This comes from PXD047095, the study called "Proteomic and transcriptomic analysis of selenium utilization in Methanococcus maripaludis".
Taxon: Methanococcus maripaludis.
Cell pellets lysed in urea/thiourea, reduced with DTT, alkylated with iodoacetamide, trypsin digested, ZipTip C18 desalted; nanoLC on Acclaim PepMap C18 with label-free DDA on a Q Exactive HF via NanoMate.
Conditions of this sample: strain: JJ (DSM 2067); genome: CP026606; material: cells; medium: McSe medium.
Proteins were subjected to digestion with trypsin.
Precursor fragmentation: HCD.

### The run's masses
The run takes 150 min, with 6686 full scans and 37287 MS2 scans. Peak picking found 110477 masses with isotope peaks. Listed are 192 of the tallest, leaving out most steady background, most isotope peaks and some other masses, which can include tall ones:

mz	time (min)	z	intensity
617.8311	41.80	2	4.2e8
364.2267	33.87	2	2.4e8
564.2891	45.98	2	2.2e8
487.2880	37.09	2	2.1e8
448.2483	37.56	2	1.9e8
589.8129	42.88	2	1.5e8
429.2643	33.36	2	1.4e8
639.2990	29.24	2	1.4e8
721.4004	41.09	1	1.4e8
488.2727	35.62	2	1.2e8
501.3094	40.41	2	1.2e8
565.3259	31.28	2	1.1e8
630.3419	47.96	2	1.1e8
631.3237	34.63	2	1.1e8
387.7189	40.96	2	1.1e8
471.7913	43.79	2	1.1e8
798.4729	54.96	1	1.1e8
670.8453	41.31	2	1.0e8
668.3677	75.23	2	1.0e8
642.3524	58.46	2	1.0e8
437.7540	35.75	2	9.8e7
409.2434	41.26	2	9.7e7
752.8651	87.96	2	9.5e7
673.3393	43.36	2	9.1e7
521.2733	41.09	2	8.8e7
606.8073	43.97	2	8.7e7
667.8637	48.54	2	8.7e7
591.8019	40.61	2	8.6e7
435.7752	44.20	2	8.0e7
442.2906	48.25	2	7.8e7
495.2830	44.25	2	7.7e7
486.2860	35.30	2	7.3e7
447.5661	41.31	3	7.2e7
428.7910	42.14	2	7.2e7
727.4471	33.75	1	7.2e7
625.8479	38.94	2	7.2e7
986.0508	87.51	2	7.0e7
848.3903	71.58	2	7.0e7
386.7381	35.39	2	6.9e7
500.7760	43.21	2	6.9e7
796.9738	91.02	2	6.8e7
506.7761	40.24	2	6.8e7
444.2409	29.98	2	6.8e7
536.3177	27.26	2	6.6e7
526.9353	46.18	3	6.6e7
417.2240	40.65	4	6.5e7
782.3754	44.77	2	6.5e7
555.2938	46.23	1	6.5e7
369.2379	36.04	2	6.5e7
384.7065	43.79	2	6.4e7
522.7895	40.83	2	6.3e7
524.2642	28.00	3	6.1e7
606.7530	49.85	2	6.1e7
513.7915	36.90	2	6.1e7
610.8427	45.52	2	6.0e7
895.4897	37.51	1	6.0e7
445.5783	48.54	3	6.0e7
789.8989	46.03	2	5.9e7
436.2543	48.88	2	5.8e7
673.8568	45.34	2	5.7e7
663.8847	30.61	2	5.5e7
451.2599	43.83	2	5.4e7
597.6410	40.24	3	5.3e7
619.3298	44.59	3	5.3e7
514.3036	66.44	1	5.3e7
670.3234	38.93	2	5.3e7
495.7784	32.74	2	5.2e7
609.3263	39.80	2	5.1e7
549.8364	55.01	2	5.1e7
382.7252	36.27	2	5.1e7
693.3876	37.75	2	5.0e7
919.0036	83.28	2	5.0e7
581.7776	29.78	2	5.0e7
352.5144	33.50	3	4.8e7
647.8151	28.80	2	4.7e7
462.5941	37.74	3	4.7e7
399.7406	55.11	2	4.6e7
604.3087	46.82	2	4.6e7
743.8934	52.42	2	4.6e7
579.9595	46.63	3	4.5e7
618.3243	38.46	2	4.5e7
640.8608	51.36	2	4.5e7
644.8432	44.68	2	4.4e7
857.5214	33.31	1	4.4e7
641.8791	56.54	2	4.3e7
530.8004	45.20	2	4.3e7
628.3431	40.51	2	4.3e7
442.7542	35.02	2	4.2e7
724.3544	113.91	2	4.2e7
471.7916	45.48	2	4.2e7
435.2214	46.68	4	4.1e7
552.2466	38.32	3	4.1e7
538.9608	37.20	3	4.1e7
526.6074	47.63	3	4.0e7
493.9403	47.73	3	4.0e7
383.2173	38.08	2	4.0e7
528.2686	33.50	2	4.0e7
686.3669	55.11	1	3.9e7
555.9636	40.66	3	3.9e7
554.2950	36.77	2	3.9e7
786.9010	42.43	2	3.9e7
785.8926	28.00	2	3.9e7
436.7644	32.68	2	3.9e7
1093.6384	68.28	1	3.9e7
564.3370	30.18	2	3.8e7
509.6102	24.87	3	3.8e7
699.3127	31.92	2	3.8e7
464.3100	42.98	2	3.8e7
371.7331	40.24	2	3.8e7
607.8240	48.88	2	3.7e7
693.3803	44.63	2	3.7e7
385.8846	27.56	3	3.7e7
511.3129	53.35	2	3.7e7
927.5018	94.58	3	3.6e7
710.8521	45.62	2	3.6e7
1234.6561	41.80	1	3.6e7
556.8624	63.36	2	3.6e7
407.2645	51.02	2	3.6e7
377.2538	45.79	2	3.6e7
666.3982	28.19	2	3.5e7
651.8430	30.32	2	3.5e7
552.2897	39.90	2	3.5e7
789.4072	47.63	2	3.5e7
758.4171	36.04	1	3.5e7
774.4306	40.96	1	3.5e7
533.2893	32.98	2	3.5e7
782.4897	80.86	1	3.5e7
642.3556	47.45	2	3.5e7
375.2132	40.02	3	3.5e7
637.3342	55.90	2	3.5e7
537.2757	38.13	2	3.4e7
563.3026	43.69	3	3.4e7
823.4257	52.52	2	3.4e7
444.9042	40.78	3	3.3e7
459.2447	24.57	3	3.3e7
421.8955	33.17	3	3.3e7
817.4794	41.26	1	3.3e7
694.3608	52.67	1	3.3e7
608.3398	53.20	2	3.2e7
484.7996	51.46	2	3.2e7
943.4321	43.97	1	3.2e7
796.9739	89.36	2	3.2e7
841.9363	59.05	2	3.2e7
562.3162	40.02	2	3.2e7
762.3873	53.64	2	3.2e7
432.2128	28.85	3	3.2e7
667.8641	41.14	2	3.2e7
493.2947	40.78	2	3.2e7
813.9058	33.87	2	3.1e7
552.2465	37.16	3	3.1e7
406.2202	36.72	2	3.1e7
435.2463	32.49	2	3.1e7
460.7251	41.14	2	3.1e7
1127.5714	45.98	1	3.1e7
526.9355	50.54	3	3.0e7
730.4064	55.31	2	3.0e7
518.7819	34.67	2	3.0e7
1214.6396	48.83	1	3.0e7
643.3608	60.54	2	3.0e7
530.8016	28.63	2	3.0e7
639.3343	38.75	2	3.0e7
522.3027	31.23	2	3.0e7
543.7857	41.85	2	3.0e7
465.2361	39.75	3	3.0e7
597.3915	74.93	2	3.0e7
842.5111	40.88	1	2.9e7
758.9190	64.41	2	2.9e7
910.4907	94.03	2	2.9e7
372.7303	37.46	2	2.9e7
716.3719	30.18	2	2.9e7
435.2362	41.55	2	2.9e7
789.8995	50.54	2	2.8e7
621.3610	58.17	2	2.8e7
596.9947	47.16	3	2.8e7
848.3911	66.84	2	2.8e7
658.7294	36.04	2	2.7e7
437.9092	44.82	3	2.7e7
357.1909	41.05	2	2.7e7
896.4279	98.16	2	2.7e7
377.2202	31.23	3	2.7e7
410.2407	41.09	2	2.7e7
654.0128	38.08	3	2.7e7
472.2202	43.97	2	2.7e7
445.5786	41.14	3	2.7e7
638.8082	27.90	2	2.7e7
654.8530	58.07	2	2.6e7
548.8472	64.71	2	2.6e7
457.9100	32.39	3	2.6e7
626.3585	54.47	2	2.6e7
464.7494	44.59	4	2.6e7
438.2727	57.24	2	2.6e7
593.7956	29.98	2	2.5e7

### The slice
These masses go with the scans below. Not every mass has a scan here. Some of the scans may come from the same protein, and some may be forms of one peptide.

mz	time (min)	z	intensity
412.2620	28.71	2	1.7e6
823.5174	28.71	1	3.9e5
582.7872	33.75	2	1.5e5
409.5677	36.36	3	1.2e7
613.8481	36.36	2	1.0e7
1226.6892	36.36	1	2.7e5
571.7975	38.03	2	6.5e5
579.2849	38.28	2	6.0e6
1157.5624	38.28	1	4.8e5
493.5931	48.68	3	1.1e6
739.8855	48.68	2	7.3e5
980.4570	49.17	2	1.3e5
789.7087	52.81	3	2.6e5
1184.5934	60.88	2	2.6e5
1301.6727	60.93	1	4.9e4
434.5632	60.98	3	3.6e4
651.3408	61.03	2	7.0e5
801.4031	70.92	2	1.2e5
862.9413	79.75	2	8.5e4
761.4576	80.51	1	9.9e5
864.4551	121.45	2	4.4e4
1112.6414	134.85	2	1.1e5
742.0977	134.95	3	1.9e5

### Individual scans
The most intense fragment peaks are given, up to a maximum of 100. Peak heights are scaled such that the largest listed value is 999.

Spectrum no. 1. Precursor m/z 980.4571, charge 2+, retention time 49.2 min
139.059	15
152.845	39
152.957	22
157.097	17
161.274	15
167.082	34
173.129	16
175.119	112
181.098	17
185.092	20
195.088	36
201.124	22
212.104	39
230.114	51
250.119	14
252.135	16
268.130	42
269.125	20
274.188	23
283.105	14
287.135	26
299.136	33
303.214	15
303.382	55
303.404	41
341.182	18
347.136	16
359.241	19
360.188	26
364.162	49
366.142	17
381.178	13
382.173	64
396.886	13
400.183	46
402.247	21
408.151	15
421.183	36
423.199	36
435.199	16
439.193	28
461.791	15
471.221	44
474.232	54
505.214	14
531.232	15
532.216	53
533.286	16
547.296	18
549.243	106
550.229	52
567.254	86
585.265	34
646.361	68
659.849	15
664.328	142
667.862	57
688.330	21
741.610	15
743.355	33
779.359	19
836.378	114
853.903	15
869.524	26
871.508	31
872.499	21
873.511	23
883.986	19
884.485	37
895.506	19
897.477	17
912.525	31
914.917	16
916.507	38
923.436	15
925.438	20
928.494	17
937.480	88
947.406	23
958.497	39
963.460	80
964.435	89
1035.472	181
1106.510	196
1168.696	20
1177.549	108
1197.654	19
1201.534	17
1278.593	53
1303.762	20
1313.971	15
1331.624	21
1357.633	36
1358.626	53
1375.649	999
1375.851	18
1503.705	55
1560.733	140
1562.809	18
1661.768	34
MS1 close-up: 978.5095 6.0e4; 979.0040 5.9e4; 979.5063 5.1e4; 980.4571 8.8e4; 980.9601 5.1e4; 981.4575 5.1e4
What each peak is:
* 175.119 = y1 +R
* 274.188 = y2 +V
* 402.247 = y3 +Q
* 533.286 = y4 +M
* 664.328 = y5 +M
* 779.359 = y6 +D
* 836.378 = y7 +G
* 964.435 = y8 +Q
* 1035.472 = y9 +A
* 1106.510 = y10 +A
* 1177.549 = y11 +A
* 1278.593 = y12 +T
* 1375.649 = y13 +P
* 688.330 = y13++
* 1503.705 = y14 +Q
* 1560.733 = y15 +G
* 1661.768 = y16 +T
* 923.436 = y18++ +PS
* 212.104 = b3 +GGP
* 299.136 = b4 +S
* 400.183 = b5 +T
* 585.265 = b7 +GQ
* 925.438 = b11
* 947.406 = y8-NH3
* 1357.633 = y13-H2O
* 1358.626 = y13-NH3
* 743.355 = y14-H2O++
* 914.917 = y18-NH3++
* 382.173 = b5-H2O
* 439.193 = b6-H2O
* 567.254 = b7-H2O
* 157.097 = int. PS-CO
* 167.082 = int. PS-H2O
* 185.092 = int. PS
* 269.125 = int. TGQ-H2O
* 287.135 = int. TGQ
* 341.182 = int. PTAA
* 471.221 = int. PSTGQ
ID: GGPSTGQPTAAAQGDMMQVR (99%)

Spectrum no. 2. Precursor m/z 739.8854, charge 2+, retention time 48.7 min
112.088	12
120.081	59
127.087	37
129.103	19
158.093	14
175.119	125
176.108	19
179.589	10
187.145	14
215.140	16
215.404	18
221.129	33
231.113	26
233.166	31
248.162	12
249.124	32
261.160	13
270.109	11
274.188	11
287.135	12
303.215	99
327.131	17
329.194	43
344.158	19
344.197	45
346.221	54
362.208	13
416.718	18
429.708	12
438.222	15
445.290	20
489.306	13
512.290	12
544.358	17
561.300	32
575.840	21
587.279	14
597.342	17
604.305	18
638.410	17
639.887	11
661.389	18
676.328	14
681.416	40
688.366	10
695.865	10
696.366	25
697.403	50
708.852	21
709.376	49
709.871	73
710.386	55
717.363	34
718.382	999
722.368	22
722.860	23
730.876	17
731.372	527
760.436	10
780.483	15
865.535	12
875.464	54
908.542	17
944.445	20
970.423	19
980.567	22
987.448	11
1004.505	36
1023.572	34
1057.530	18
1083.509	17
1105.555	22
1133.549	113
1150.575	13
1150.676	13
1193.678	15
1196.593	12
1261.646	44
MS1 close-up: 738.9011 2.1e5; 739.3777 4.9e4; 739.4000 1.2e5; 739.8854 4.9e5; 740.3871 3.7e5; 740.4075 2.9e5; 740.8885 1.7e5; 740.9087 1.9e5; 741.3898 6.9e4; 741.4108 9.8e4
What each peak is:
* 175.119 = y1 +R
* 346.221 = y2 +K(+43.01)
* 604.305 = y4 +EE
* 438.222 = y6++ +RD
* 249.124 = b2 +FT
* 362.208 = b3 +L
* 760.436 = b6 +LER
* 875.464 = b7 +D
* 1004.505 = b8 +E
* 1133.549 = b9 +E
* 158.093 = y1-NH3
* 329.194 = y2-NH3
* 587.279 = y4-NH3
* 429.708 = y6-NH3++
* 987.448 = y7-NH3
* 231.113 = b2-H2O
* 344.197 = b3-H2O
* 221.129 = a2
* 1105.555 = a9
* 730.876 = precursor-H2O++
* 731.372 = precursor-NH3++
* 112.088 = immonium R-NH3
* 120.081 = immonium F
ID: FTLLERDEEK(+43.01)R (90%)

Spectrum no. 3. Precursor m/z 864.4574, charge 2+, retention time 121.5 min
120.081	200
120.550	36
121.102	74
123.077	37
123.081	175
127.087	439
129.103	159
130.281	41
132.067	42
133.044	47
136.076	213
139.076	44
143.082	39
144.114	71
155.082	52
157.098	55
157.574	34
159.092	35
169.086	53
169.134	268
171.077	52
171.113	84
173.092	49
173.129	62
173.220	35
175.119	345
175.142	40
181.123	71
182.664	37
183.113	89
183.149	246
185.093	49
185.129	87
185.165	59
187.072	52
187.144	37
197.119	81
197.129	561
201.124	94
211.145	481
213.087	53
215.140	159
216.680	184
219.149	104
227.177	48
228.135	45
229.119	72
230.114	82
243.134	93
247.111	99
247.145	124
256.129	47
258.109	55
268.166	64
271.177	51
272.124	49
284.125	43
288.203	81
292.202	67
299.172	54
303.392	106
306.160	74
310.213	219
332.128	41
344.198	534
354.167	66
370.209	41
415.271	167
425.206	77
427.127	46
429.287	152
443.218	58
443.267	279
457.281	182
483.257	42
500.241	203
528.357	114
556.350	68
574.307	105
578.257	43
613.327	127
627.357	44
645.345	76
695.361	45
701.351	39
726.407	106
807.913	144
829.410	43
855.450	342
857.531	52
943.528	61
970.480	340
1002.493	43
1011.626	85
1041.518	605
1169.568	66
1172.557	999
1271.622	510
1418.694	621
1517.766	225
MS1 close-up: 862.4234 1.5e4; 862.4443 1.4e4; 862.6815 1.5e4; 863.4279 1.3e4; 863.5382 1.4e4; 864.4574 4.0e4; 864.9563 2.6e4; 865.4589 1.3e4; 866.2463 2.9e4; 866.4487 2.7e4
What each peak is:
* 175.119 = y1 +R
* 306.160 = y2 +M
* 443.218 = y3 +H
* 500.241 = y4 +G
* 613.327 = y5 +L
* 726.407 = y6 +I
* 855.450 = y7 +E
* 970.480 = y8 +D
* 1041.518 = y9 +A
* 1172.557 = y10 +M
* 1271.622 = y11 +V
* 1418.694 = y12 +F
* 1517.766 = y13 +V
* 807.913 = y14++ +P
* 211.145 = b2 +IP
* 310.213 = b3 +V
* 457.281 = b4 +F
* 556.350 = b5 +V
* 1002.493 = b9
* 425.206 = y3-H2O
* 292.202 = b3-H2O
* 183.149 = a2
* 429.287 = a4
* 528.357 = a5
* 169.134 = int. PV-CO
* 171.113 = int. LG
* 187.072 = int. AD
* 197.129 = int. PV
* 215.140 = int. EI-CO
* 219.149 = int. VF-CO
* 227.177 = int. IL
* 243.134 = int. EI
* 247.145 = int. VF
* 344.198 = int. PVF
* 443.267 = int. PVFV
* 574.307 = int. PVFVM
* 645.345 = int. PVFVMA
* 120.081 = immonium F
ID: IPVFVMADEILGHMR (99%)

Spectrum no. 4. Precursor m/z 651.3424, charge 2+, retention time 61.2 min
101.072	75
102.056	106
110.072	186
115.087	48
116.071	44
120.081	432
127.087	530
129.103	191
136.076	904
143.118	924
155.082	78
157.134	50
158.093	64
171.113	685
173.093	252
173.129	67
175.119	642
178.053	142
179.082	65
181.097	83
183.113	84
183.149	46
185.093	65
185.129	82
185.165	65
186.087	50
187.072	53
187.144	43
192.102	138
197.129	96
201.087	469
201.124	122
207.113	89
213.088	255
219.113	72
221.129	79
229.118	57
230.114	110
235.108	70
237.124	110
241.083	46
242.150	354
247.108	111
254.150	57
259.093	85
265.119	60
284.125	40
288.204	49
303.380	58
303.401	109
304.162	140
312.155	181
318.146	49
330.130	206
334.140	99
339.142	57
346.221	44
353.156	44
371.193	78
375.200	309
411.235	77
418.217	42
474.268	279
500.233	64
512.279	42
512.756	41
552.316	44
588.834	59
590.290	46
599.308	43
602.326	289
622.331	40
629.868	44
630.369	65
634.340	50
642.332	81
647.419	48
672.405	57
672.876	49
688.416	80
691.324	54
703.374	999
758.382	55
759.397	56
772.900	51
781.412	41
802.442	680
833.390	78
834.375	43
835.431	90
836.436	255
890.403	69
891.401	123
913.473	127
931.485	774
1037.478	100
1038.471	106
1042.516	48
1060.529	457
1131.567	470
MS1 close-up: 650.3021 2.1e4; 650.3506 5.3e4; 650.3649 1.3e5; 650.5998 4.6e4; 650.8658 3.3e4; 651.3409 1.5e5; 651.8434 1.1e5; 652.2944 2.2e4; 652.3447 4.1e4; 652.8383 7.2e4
What each peak is:
* 175.119 = y1 +R
* 304.162 = y2 +E
* 375.200 = y3 +A
* 474.268 = y4 +V
* 602.326 = y5 +Q
* 703.374 = y6 +T
* 802.442 = y7 +V
* 931.485 = y8 +E
* 1060.529 = y9 +E
* 1131.567 = y10 +A
* 171.113 = b2 +GI
* 242.150 = b3 +A
* 371.193 = b4 +E
* 500.233 = b5 +E
* 599.308 = b6 +V
* 158.093 = y1-NH3
* 913.473 = y8-H2O
* 1042.516 = y9-H2O
* 143.118 = a2
* 642.332 = precursor-H2O++
* 157.134 = int. IA-CO
* 173.093 = int. AE-CO
* 173.129 = int. VT-CO
* 183.113 = int. VT-H2O
* 185.129 = int. IA
* 201.087 = int. AE
* 201.124 = int. VT
* 229.118 = int. EV
* 230.114 = int. TQ
* 241.083 = int. EE-H2O
* 259.093 = int. EE
* 330.130 = int. AEE
* 101.072 = immonium Q
* 102.056 = immonium E
ID: GIAEEVTQVAER (99%)

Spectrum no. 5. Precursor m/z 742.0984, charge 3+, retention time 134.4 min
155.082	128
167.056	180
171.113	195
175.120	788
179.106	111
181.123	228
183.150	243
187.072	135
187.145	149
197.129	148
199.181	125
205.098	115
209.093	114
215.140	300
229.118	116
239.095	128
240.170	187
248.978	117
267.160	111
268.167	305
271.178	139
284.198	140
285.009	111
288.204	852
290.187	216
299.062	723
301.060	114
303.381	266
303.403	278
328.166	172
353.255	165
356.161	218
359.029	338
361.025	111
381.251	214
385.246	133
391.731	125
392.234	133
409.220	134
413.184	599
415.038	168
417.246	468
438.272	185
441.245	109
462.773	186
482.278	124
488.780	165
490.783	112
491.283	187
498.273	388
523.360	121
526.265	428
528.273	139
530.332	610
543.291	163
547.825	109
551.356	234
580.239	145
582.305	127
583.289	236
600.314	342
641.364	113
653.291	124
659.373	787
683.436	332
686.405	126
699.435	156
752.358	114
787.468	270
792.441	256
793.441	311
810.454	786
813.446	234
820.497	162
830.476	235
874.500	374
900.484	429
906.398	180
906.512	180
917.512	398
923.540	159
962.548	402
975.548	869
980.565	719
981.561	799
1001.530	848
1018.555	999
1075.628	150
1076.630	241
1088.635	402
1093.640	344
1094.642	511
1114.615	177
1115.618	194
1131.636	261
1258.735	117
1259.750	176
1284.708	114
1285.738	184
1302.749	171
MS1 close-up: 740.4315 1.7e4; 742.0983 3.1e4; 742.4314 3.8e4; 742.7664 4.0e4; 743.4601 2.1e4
What each peak is:
* 175.120 = y1 +R
* 288.204 = y2 +I
* 417.246 = y3 +E
* 530.332 = y4 +L
* 659.373 = y5 +E
* 830.476 = y6 +K(+43.01)
* 917.512 = y7 +S
* 1018.555 = y8 +T
* 1131.636 = y9 +I
* 543.291 = b5
* 600.314 = b6 +G
* 810.454 = b8 +PI
* 923.540 = b9 +I
* 980.565 = b10 +G
* 1093.640 = b11 +L
* 271.178 = y2-NH3
* 641.364 = y5-H2O
* 813.446 = y6-NH3
* 900.484 = y7-NH3
* 1001.530 = y8-NH3
* 1114.615 = y9-NH3
* 1284.708 = y11-NH3
* 209.093 = b2-NH3
* 356.161 = b3-NH3
* 413.184 = b4-NH3
* 526.265 = b5-NH3
* 582.305 = b6-H2O
* 583.289 = b6-NH3
* 792.441 = b8-H2O
* 906.512 = b9-NH3
* 962.548 = b10-H2O
* 1075.628 = b11-H2O
* 1076.630 = b11-NH3
* 155.082 = int. GP
* 171.113 = int. GI
* 187.145 = int. IT-CO
* 197.129 = int. IT-H2O
* 205.098 = int. FG
* 215.140 = int. IT
* 268.167 = int. IGP
* 284.198 = int. IIG
* 381.251 = int. IGPI
* 385.246 = int. GLIT
* 981.561 = b10 M+1
* 1115.618 = y9-NH3 M+1
ID: QPFGIGPIIGLITSK(+43.01)ELEIR (90%)

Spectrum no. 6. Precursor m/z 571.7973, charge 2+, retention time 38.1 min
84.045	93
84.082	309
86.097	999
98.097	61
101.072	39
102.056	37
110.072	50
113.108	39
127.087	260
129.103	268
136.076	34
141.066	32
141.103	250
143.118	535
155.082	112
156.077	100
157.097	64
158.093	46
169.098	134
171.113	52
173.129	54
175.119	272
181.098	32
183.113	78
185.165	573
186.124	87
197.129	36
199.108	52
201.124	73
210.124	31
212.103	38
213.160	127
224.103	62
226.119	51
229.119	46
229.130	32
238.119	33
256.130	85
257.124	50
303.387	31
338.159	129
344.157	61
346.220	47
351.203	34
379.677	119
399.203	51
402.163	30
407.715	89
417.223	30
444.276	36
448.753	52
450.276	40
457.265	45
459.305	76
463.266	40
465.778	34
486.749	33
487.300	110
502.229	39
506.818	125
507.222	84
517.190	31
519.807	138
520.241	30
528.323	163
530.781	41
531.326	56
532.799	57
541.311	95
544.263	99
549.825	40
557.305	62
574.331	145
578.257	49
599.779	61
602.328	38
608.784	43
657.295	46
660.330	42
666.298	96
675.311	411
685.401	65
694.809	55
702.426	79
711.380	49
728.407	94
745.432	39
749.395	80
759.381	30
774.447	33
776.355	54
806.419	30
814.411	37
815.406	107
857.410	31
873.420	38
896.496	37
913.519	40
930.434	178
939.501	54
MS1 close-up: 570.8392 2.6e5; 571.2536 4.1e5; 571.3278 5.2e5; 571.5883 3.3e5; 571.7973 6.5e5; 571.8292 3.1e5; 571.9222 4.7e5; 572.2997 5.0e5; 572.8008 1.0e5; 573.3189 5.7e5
What each peak is:
* 156.077 = y1 +H
* 257.124 = y2 +T
* 344.157 = y3 +S
* 507.222 = y4 +Y
* 578.257 = y5 +A
* 675.311 = y6 +P
* 338.159 = y6++
* 776.355 = y7 +T
* 873.420 = y8 +P
* 930.434 = y9 +G
* 213.160 = b2 +VI
* 657.295 = y6-H2O
* 379.677 = y7-H2O++
* 450.276 = b5-H2O
* 185.165 = a2
* 238.119 = int. GPT-H2O
* 256.130 = int. GPT
* 520.241 = int. PAYST
* 86.097 = immonium L/I
* 110.072 = immonium H
* 136.076 = immonium Y
ID: VIGPTPAYSTH (99%)

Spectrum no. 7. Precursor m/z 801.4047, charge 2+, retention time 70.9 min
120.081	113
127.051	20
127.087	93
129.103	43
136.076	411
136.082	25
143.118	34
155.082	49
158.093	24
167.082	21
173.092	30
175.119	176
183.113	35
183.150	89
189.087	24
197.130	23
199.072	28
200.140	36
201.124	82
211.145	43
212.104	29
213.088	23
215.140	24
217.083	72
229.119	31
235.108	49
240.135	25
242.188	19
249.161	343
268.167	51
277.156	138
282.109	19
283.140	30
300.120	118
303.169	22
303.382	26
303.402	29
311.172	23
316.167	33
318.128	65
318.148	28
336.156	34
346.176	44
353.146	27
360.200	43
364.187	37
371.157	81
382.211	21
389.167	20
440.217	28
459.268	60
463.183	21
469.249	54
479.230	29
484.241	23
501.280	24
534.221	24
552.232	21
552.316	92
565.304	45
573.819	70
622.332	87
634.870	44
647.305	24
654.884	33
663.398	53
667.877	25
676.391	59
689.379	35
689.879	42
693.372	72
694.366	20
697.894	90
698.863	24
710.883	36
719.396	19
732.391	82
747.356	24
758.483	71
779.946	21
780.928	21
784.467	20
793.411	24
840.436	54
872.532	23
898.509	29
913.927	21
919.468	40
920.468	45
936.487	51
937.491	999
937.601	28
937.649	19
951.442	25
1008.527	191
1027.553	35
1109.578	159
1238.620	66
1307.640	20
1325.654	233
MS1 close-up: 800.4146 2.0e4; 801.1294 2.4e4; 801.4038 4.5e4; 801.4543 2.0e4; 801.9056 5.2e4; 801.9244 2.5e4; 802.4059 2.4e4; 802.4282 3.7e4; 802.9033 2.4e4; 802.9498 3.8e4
What each peak is:
* 175.119 = y1 +R
* 360.200 = y3 +NA
* 459.268 = y4 +V
* 622.332 = y5 +Y
* 693.372 = y6 +A
* 840.436 = y7 +F
* 937.491 = y8 +P
* 469.249 = y8++
* 1008.527 = y9 +A
* 1109.578 = y10 +T
* 1238.620 = y11 +E
* 1325.654 = y12 +S
* 277.156 = b2 +YL
* 364.187 = b3 +S
* 158.093 = y1-NH3
* 920.468 = y8-NH3
* 1307.640 = y12-H2O
* 346.176 = b3-H2O
* 647.305 = b6-H2O
* 249.161 = a2
* 155.082 = int. TA-H2O
* 173.092 = int. TA
* 183.113 = int. LS-H2O
* 189.087 = int. SE-CO
* 199.072 = int. SE-H2O
* 201.124 = int. LS
* 217.083 = int. SE
* 235.108 = int. AY
* 300.120 = int. SET-H2O
* 316.167 = int. APF
* 318.128 = int. SET
* 389.167 = int. SETA
* 479.230 = int. PFAY
* 120.081 = immonium F
* 136.076 = immonium Y
ID: YLSETAPFAYVNAR (99%)

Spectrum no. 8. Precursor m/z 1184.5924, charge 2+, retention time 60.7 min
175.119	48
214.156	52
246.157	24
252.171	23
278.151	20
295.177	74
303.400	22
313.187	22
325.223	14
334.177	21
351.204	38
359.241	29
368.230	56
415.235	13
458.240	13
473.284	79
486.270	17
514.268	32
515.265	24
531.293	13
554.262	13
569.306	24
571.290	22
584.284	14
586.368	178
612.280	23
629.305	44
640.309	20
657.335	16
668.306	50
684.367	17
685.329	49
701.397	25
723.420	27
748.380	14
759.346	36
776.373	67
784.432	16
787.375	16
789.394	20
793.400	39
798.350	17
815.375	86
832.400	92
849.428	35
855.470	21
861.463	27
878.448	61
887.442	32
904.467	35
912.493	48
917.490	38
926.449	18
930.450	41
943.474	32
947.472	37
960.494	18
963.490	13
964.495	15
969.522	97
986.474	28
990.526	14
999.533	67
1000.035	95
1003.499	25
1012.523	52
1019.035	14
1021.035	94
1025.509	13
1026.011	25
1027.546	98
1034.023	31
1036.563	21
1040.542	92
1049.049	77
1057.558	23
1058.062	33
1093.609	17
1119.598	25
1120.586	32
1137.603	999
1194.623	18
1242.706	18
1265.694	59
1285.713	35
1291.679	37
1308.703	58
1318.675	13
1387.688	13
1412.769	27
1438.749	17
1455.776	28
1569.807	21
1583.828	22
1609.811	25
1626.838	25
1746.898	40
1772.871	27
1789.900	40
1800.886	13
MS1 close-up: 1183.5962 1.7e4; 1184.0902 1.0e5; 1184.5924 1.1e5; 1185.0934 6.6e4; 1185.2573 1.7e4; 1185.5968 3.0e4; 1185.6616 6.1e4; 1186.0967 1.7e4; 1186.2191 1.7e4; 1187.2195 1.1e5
What each peak is: no ion series assigned
ID: no peptide assigned

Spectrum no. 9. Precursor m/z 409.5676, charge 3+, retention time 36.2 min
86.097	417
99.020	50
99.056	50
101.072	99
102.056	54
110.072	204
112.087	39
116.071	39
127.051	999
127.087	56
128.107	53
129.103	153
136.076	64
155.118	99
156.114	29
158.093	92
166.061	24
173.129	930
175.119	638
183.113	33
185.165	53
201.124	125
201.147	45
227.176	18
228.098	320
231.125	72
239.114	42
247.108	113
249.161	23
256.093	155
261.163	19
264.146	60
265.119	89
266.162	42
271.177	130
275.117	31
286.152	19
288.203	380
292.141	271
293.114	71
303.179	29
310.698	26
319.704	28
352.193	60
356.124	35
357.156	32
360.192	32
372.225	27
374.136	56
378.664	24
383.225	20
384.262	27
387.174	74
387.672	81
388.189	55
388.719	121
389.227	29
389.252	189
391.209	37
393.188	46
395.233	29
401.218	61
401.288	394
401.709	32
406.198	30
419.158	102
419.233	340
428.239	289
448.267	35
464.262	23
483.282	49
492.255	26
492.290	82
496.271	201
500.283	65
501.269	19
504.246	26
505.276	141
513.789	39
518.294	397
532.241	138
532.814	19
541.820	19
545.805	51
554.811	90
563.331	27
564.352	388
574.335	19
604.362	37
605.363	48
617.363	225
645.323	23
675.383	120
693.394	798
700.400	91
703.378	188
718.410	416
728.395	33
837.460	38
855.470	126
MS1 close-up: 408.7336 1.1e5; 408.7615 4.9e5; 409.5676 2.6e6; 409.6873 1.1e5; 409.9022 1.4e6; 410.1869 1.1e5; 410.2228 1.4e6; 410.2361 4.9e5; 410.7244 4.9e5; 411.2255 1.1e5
What each peak is:
* 175.119 = y1 +R
* 288.203 = y2 +L
* 389.252 = y3 +T
* 518.294 = y4 +E
* 617.363 = y5 +V
* 718.410 = y6 +T
* 855.470 = y7 +H
* 428.239 = y7++
* 513.789 = y8++ +K(+43.01)
* 201.124 = b2 +TV
* 372.225 = b3 +K(+43.01)
* 158.093 = y1-NH3
* 271.177 = y2-NH3
* 500.283 = y4-H2O
* 501.269 = y4-NH3
* 700.400 = y6-H2O
* 837.460 = y7-H2O
* 419.233 = y7-H2O++
* 505.276 = y8-NH3++
* 554.811 = y9-NH3++
* 183.113 = b2-H2O
* 492.255 = b4-NH3
* 173.129 = a2
* 239.114 = int. HT
* 86.097 = immonium L/I
* 102.056 = immonium E
* 110.072 = immonium H
* 112.087 = immonium R-NH3
ID: TVK(+43.01)HTVETLR (90%)

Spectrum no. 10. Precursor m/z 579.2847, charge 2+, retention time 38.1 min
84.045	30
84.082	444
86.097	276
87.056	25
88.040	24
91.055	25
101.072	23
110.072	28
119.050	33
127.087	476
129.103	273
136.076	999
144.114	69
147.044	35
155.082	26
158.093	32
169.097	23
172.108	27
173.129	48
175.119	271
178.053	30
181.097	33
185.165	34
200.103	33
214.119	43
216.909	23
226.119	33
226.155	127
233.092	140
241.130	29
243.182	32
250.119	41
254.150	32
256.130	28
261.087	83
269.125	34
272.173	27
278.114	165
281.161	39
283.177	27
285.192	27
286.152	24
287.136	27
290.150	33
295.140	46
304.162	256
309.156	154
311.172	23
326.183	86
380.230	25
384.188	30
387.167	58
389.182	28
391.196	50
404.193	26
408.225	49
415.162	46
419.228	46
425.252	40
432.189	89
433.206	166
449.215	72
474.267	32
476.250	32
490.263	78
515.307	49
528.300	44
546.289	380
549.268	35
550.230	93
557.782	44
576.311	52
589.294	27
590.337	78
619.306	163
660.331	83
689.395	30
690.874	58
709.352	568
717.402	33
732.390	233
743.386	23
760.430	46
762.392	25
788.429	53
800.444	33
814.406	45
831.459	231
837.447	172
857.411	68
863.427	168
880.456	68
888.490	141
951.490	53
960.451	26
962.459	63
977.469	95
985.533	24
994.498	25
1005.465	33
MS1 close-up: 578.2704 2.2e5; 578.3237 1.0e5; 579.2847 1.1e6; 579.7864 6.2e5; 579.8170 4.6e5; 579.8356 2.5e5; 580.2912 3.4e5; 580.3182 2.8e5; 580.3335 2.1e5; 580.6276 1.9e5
What each peak is:
* 175.119 = y1 +R
* 304.162 = y2 +E
* 433.206 = y3 +E
* 546.289 = y4 +L
* 709.352 = y5 +Y
* 880.456 = y6 +K(+43.01)
* 994.498 = y7 +N
* 278.114 = b2 +YN
* 449.215 = b3 +K(+43.01)
* 158.093 = y1-NH3
* 286.152 = y2-H2O
* 287.136 = y2-NH3
* 863.427 = y6-NH3
* 977.469 = y7-NH3
* 261.087 = b2-NH3
* 432.189 = b3-NH3
* 250.119 = a2
* 84.045 = immonium E-H2O
* 86.097 = immonium L/I
* 87.056 = immonium N
* 136.076 = immonium Y
ID: YNK(+43.01)YLEER (90%)

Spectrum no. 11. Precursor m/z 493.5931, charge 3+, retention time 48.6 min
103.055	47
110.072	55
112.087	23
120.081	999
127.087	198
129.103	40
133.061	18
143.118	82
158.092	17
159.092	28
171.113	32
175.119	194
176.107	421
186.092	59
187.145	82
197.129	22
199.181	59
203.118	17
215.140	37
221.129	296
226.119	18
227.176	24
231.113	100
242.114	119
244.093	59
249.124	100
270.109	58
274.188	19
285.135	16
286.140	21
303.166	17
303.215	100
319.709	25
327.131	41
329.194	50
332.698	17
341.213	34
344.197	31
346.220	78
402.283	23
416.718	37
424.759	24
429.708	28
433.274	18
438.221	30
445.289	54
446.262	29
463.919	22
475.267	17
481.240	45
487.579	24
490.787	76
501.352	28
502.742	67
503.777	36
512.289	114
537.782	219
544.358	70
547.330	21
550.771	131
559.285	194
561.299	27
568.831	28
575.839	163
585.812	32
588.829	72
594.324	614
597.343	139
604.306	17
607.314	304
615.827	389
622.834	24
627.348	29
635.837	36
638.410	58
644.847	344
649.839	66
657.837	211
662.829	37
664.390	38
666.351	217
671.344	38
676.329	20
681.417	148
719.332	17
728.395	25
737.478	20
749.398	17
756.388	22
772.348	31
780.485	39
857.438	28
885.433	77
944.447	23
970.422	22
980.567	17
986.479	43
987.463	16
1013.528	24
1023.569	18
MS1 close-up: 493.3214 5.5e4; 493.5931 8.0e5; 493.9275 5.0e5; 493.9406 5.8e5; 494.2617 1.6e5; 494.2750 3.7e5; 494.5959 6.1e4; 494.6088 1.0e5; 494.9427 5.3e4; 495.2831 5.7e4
The same neutral mass as scan 2, at another charge and at about the same time. Recurring here: scan 2's b2, y1, y2, y4 and y6++.
What each peak is:
* 175.119 = y1 +R
* 346.220 = y2 +K(+43.01)
* 475.267 = y3 +E
* 604.306 = y4 +E
* 719.332 = y5 +D
* 438.221 = y6++ +R
* 502.742 = y7++ +E
* 559.285 = y8++ +L
* 615.827 = y9++ +L
* 666.351 = y10++ +T
* 249.124 = b2 +FT
* 158.092 = y1-NH3
* 329.194 = y2-NH3
* 429.708 = y6-NH3++
* 550.771 = y8-NH3++
* 607.314 = y9-NH3++
* 657.837 = y10-NH3++
* 231.113 = b2-H2O
* 344.197 = b3-H2O
* 221.129 = a2
* 187.145 = int. TL-CO
* 197.129 = int. TL-H2O
* 199.181 = int. LL-CO
* 215.140 = int. TL
* 227.176 = int. LL
* 112.087 = immonium R-NH3
* 120.081 = immonium F
ID: FTLLERDEEK(+43.01)R (90%)

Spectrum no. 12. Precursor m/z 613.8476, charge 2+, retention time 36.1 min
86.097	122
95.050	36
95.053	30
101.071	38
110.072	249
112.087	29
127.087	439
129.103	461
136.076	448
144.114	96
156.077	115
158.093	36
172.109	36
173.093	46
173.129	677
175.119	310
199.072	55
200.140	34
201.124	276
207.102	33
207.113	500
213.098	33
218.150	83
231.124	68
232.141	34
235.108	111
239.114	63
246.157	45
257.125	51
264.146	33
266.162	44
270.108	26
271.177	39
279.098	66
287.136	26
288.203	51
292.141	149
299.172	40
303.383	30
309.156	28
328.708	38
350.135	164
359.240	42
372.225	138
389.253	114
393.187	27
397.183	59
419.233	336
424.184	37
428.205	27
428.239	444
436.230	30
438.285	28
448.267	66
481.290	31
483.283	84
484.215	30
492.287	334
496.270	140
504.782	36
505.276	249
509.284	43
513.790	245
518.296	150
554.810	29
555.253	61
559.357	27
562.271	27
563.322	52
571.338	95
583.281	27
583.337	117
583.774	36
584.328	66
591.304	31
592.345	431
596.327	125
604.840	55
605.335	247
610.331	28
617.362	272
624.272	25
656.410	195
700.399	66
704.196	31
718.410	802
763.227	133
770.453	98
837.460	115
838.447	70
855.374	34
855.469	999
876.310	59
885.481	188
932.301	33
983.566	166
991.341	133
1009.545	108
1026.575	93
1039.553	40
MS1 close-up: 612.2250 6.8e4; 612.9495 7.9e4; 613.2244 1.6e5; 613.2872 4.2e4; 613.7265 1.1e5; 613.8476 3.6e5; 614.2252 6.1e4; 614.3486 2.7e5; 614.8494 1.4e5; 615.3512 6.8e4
Same neutral mass as scan 9, in a different charge state and at about the same time. The peaks in common include scan 9's y2, y3, y4, y5, y6, y7, y7++ and y8++.
What each peak is:
* 175.119 = y1 +R
* 288.203 = y2 +L
* 389.253 = y3 +T
* 518.296 = y4 +E
* 617.362 = y5 +V
* 718.410 = y6 +T
* 855.469 = y7 +H
* 428.239 = y7++
* 1026.575 = y8 +K(+43.01)
* 513.790 = y8++
* 563.322 = y9++ +V
* 201.124 = b2 +TV
* 372.225 = b3 +K(+43.01)
* 509.284 = b4 +H
* 610.331 = b5 +T
* 838.447 = b7 +VE
* 158.093 = y1-NH3
* 271.177 = y2-NH3
* 700.399 = y6-H2O
* 837.460 = y7-H2O
* 419.233 = y7-H2O++
* 1009.545 = y8-NH3
* 504.782 = y8-H2O++
* 505.276 = y8-NH3++
* 554.810 = y9-NH3++
* 173.129 = a2
* 481.290 = a4
* 604.840 = precursor-H2O++
* 605.335 = precursor-NH3++
* 239.114 = int. HT
* 86.097 = immonium L/I
* 110.072 = immonium H
* 112.087 = immonium R-NH3
ID: TVK(+43.01)HTVETLR (90%)

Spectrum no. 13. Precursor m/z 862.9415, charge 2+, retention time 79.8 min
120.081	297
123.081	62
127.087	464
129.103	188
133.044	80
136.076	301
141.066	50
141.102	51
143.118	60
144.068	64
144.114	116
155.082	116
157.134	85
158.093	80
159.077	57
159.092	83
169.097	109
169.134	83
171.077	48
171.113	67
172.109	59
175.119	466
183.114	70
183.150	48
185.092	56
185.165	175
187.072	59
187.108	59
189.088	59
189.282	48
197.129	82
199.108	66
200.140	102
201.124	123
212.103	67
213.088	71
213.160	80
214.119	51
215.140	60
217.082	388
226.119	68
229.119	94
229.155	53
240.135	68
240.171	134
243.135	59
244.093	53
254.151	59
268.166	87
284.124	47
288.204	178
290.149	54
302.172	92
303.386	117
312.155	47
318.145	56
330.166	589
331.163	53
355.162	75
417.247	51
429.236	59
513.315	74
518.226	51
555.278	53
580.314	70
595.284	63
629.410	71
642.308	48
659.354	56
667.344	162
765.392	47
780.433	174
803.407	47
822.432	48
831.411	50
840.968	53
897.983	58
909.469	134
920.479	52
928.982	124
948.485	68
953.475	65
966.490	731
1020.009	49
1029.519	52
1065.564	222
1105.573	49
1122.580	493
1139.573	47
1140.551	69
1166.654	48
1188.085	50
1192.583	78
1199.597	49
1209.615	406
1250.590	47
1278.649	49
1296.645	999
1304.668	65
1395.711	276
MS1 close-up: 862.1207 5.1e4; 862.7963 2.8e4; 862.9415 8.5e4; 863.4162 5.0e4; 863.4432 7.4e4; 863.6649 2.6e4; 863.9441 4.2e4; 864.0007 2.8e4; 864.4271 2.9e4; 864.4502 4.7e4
What each peak is:
* 175.119 = y1 +R
* 288.204 = y2 +I
* 417.247 = y3 +E
* 580.314 = y4 +Y
* 667.344 = y5 +S
* 780.433 = y6 +L
* 909.469 = y7 +E
* 966.490 = y8 +G
* 1065.564 = y9 +V
* 1122.580 = y10 +G
* 1209.615 = y11 +S
* 1296.645 = y12 +S
* 1395.711 = y13 +V
* 217.082 = b2 +TD
* 330.166 = b3 +I
* 429.236 = b4 +V
* 158.093 = y1-NH3
* 948.485 = y8-H2O
* 1192.583 = y11-NH3
* 803.407 = y15-H2O++
* 312.155 = b3-H2O
* 642.308 = b7-H2O
* 189.088 = a2
* 302.172 = a3
* 159.077 = int. GE-CO
* 169.097 = int. VS-H2O
* 183.114 = int. LS-H2O
* 185.165 = int. IV-CO
* 187.072 = int. GE
* 187.108 = int. VS
* 201.124 = int. LS
* 213.160 = int. IV
* 214.119 = int. GVG
* 215.140 = int. EL-CO
* 229.119 = int. DI
* 243.135 = int. EL
* 331.163 = int. VSSG
* 136.076 = immonium Y
ID: TDIVSSGVGELSYEIR (99%)

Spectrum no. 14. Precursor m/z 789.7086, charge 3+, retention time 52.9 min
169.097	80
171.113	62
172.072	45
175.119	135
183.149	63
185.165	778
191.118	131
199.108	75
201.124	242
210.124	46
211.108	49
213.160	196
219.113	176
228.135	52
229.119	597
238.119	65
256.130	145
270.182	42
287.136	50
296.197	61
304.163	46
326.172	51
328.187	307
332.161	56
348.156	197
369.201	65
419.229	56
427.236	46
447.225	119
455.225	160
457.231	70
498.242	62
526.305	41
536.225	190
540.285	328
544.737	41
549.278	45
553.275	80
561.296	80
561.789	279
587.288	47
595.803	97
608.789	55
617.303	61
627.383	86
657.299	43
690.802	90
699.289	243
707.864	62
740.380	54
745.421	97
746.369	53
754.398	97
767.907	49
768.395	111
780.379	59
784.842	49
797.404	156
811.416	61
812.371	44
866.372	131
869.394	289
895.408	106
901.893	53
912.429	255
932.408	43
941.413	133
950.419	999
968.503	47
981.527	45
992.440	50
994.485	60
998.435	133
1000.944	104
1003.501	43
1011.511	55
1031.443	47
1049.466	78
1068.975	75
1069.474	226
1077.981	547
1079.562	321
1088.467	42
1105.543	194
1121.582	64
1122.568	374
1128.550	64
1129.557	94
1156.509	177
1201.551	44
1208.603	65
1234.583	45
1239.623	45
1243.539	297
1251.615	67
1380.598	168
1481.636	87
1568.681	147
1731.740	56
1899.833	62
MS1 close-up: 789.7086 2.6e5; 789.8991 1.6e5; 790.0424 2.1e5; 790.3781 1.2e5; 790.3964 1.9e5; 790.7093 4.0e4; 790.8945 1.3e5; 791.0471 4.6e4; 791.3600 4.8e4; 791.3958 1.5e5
Compared with scan 6, the neutral mass is about 1224.52 Da heavier. The peaks in common include that scan's b2. Shifted by that mass: scan 6's y1 to 1380.598 (y12 here), y2 to 1481.636 (y13 here), y3 to 1568.681 (y14 here), y4 to 1731.740 (y15 here), y6 to 1899.833 (y17 here).
What each peak is:
* 175.119 = y1 +R
* 536.225 = y4 +SNC(+57.02)
* 699.289 = y5 +Y
* 812.371 = y6 +L
* 869.394 = y7 +G
* 998.435 = y8 +E
* 1069.474 = y9 +A
* 1156.509 = y10 +S
* 1243.539 = y11 +S
* 1380.598 = y12 +H
* 690.802 = y12++
* 1481.636 = y13 +T
* 1568.681 = y14 +S
* 784.842 = y14++
* 1731.740 = y15 +Y
* 866.372 = y15++
* 901.893 = y16++ +A
* 1899.833 = y17 +P
* 950.419 = y17++
* 1000.944 = y18++ +T
* 1049.466 = y19++ +P
* 1077.981 = y20++ +G
* 213.160 = b2 +VI
* 270.182 = b3 +G
* 941.413 = y17-H2O++
* 1068.975 = y20-H2O++
* 185.165 = a2
* 169.097 = int. PA
* 171.113 = int. IG
* 199.108 = int. PT
* 238.119 = int. GPT-H2O
* 256.130 = int. GPT
* 332.161 = int. PAY
* 657.299 = int. PAYSTH
ID: VIGPTPAYSTHSSAEGLYSNC(+57.02)R (99%)

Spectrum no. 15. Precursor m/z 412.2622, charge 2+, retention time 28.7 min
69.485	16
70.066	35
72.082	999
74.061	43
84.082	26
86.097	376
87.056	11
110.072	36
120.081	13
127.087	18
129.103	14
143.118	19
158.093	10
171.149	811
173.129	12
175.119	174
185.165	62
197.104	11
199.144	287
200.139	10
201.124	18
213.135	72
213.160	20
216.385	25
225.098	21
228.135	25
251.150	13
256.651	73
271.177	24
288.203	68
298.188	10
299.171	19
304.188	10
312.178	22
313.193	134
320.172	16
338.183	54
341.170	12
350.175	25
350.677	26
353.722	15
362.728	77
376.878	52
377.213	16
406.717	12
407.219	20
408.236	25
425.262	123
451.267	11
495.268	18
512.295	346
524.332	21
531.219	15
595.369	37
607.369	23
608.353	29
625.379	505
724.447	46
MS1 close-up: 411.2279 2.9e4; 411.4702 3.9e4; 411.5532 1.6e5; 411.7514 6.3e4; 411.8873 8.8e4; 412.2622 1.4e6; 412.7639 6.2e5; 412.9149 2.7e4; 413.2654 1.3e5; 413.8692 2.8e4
What each peak is:
* 175.119 = y1 +R
* 288.203 = y2 +I
* 425.262 = y3 +H
* 512.295 = y4 +S
* 256.651 = y4++
* 625.379 = y5 +L
* 313.193 = y5++
* 724.447 = y6 +V
* 362.728 = y6++
* 199.144 = b2 +VV
* 158.093 = y1-NH3
* 271.177 = y2-NH3
* 408.236 = y3-NH3
* 495.268 = y4-NH3
* 607.369 = y5-H2O
* 608.353 = y5-NH3
* 304.188 = y5-H2O++
* 353.722 = y6-H2O++
* 171.149 = a2
* 173.129 = int. LS-CO
* 185.165 = int. VL-CO
* 197.104 = int. SH-CO
* 201.124 = int. LS
* 213.160 = int. VL
* 225.098 = int. SH
* 251.150 = int. HI
* 320.172 = int. LSH-H2O
* 338.183 = int. LSH
* 451.267 = int. LSHI
* 72.082 = immonium V
* 86.097 = immonium L/I
* 110.072 = immonium H
ID: VVLSHIR (90%)
Likely interfering peptide: GGIAVIHR (2+), giving b3 228.135, b4 299.171, y2 312.178, y4 524.332, y5 595.369

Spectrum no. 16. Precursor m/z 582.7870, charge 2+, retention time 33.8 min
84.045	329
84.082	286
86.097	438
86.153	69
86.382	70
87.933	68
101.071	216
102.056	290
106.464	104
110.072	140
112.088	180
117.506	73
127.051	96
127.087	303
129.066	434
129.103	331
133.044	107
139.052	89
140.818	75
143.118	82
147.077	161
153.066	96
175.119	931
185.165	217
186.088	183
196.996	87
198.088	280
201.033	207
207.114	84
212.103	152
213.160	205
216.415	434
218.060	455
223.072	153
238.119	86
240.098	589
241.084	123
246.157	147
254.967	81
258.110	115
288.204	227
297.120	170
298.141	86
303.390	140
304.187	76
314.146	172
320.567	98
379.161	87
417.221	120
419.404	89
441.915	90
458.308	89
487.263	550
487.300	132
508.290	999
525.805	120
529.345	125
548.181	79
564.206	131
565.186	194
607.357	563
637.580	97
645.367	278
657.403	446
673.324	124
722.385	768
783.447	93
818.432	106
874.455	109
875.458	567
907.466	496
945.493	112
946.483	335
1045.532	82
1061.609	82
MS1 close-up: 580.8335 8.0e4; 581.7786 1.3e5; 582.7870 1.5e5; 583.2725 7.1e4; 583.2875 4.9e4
What each peak is:
* 175.119 = y1 +R
* 288.204 = y2 +I
* 508.290 = y4 +GY
* 607.357 = y5 +V
* 722.385 = y6 +D
* 907.466 = y8 +GQ
* 258.110 = b2 +EQ
* 240.098 = b2-H2O
* 241.084 = b2-NH3
* 297.120 = b3-H2O
* 102.056 = a1
* 314.146 = int. QGQ
* 84.045 = immonium E-H2O
* 86.097 = immonium L/I
* 101.071 = immonium Q
* 112.088 = immonium R-NH3
ID: EQGQDVGYIR (99%)
Likely interfering peptide: GC(+57.02)AGC(+57.02)GAAIVAR (2+), giving b2 218.060, y2 246.157, y4 458.308, y5 529.345, y7 657.403, y9 874.455, y10 945.493

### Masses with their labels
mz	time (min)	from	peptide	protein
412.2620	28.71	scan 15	VVLSHIR	-
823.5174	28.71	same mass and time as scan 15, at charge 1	VVLSHIR	-
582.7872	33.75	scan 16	EQGQDVGYIR	2-oxoglutarate synthase subunit KorA (A0A2L1CAU3)
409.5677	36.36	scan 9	TVK(+43.01)HTVETLR	2-oxoglutarate synthase subunit KorA (A0A2L1CAU3)
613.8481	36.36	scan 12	TVK(+43.01)HTVETLR	2-oxoglutarate synthase subunit KorA (A0A2L1CAU3)
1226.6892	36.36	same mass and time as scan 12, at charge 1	TVK(+43.01)HTVETLR	2-oxoglutarate synthase subunit KorA (A0A2L1CAU3)
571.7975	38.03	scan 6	VIGPTPAYSTH	Aspartate/methionine/tyrosine aminotransferase (A0A7J9P335)
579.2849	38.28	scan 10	YNK(+43.01)YLEER	Aspartate/methionine/tyrosine aminotransferase (A0A7J9P335)
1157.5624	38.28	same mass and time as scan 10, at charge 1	YNK(+43.01)YLEER	Aspartate/methionine/tyrosine aminotransferase (A0A7J9P335)
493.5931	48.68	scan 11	FTLLERDEEK(+43.01)R	Aspartate/methionine/tyrosine aminotransferase (A0A7J9P335)
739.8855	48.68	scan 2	FTLLERDEEK(+43.01)R	Aspartate/methionine/tyrosine aminotransferase (A0A7J9P335)
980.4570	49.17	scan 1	GGPSTGQPTAAAQGDMMQVR	2-oxoglutarate synthase subunit KorA (A0A2L1CAU3)
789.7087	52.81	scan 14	VIGPTPAYSTHSSAEGLYSNC(+57.02)R	Aspartate/methionine/tyrosine aminotransferase (A0A7J9P335)
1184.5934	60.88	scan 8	unknown	-
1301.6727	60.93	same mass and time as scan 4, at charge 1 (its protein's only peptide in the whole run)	GIAEEVTQVAER	Methyl-accepting chemotaxis protein (A0A8T4CN08) (rests on one peptide)
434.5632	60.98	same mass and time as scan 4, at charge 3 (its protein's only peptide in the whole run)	GIAEEVTQVAER	Methyl-accepting chemotaxis protein (A0A8T4CN08) (rests on one peptide)
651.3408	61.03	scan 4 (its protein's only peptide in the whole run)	GIAEEVTQVAER	Methyl-accepting chemotaxis protein (A0A8T4CN08) (rests on one peptide)
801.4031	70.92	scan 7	YLSETAPFAYVNAR	atpC
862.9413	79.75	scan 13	TDIVSSGVGELSYEIR	Aspartate/methionine/tyrosine aminotransferase (A0A7J9P335)
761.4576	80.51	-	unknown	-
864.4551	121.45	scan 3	IPVFVMADEILGHMR	2-oxoglutarate synthase subunit KorA (A0A2L1CAU3)
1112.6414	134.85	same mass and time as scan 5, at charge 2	QPFGIGPIIGLITSK(+43.01)ELEIR	atpC
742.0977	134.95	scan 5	QPFGIGPIIGLITSK(+43.01)ELEIR	atpC

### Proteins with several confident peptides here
- Scans 1, 3, 9, 12 and 16: 4 peptides of 2-oxoglutarate synthase subunit KorA (korA_2, A0A2L1CAU3). These scans cover residues 121-140, 176-190 and 295-314 of its 376 residues.
- Scans 2, 6, 10, 11, 13 and 14: 5 peptides of Aspartate/methionine/tyrosine aminotransferase (HNP85_001108, A0A7J9P335). These scans cover residues 3-18, 122-143, 300-307 and 405-415 of its 434 residues.
- Scans 5 and 7: 2 peptides of A-type ATP synthase subunit C (atpC, A0A2L1CCT0). These scans cover residues 41-54 and 348-367 of its 391 residues.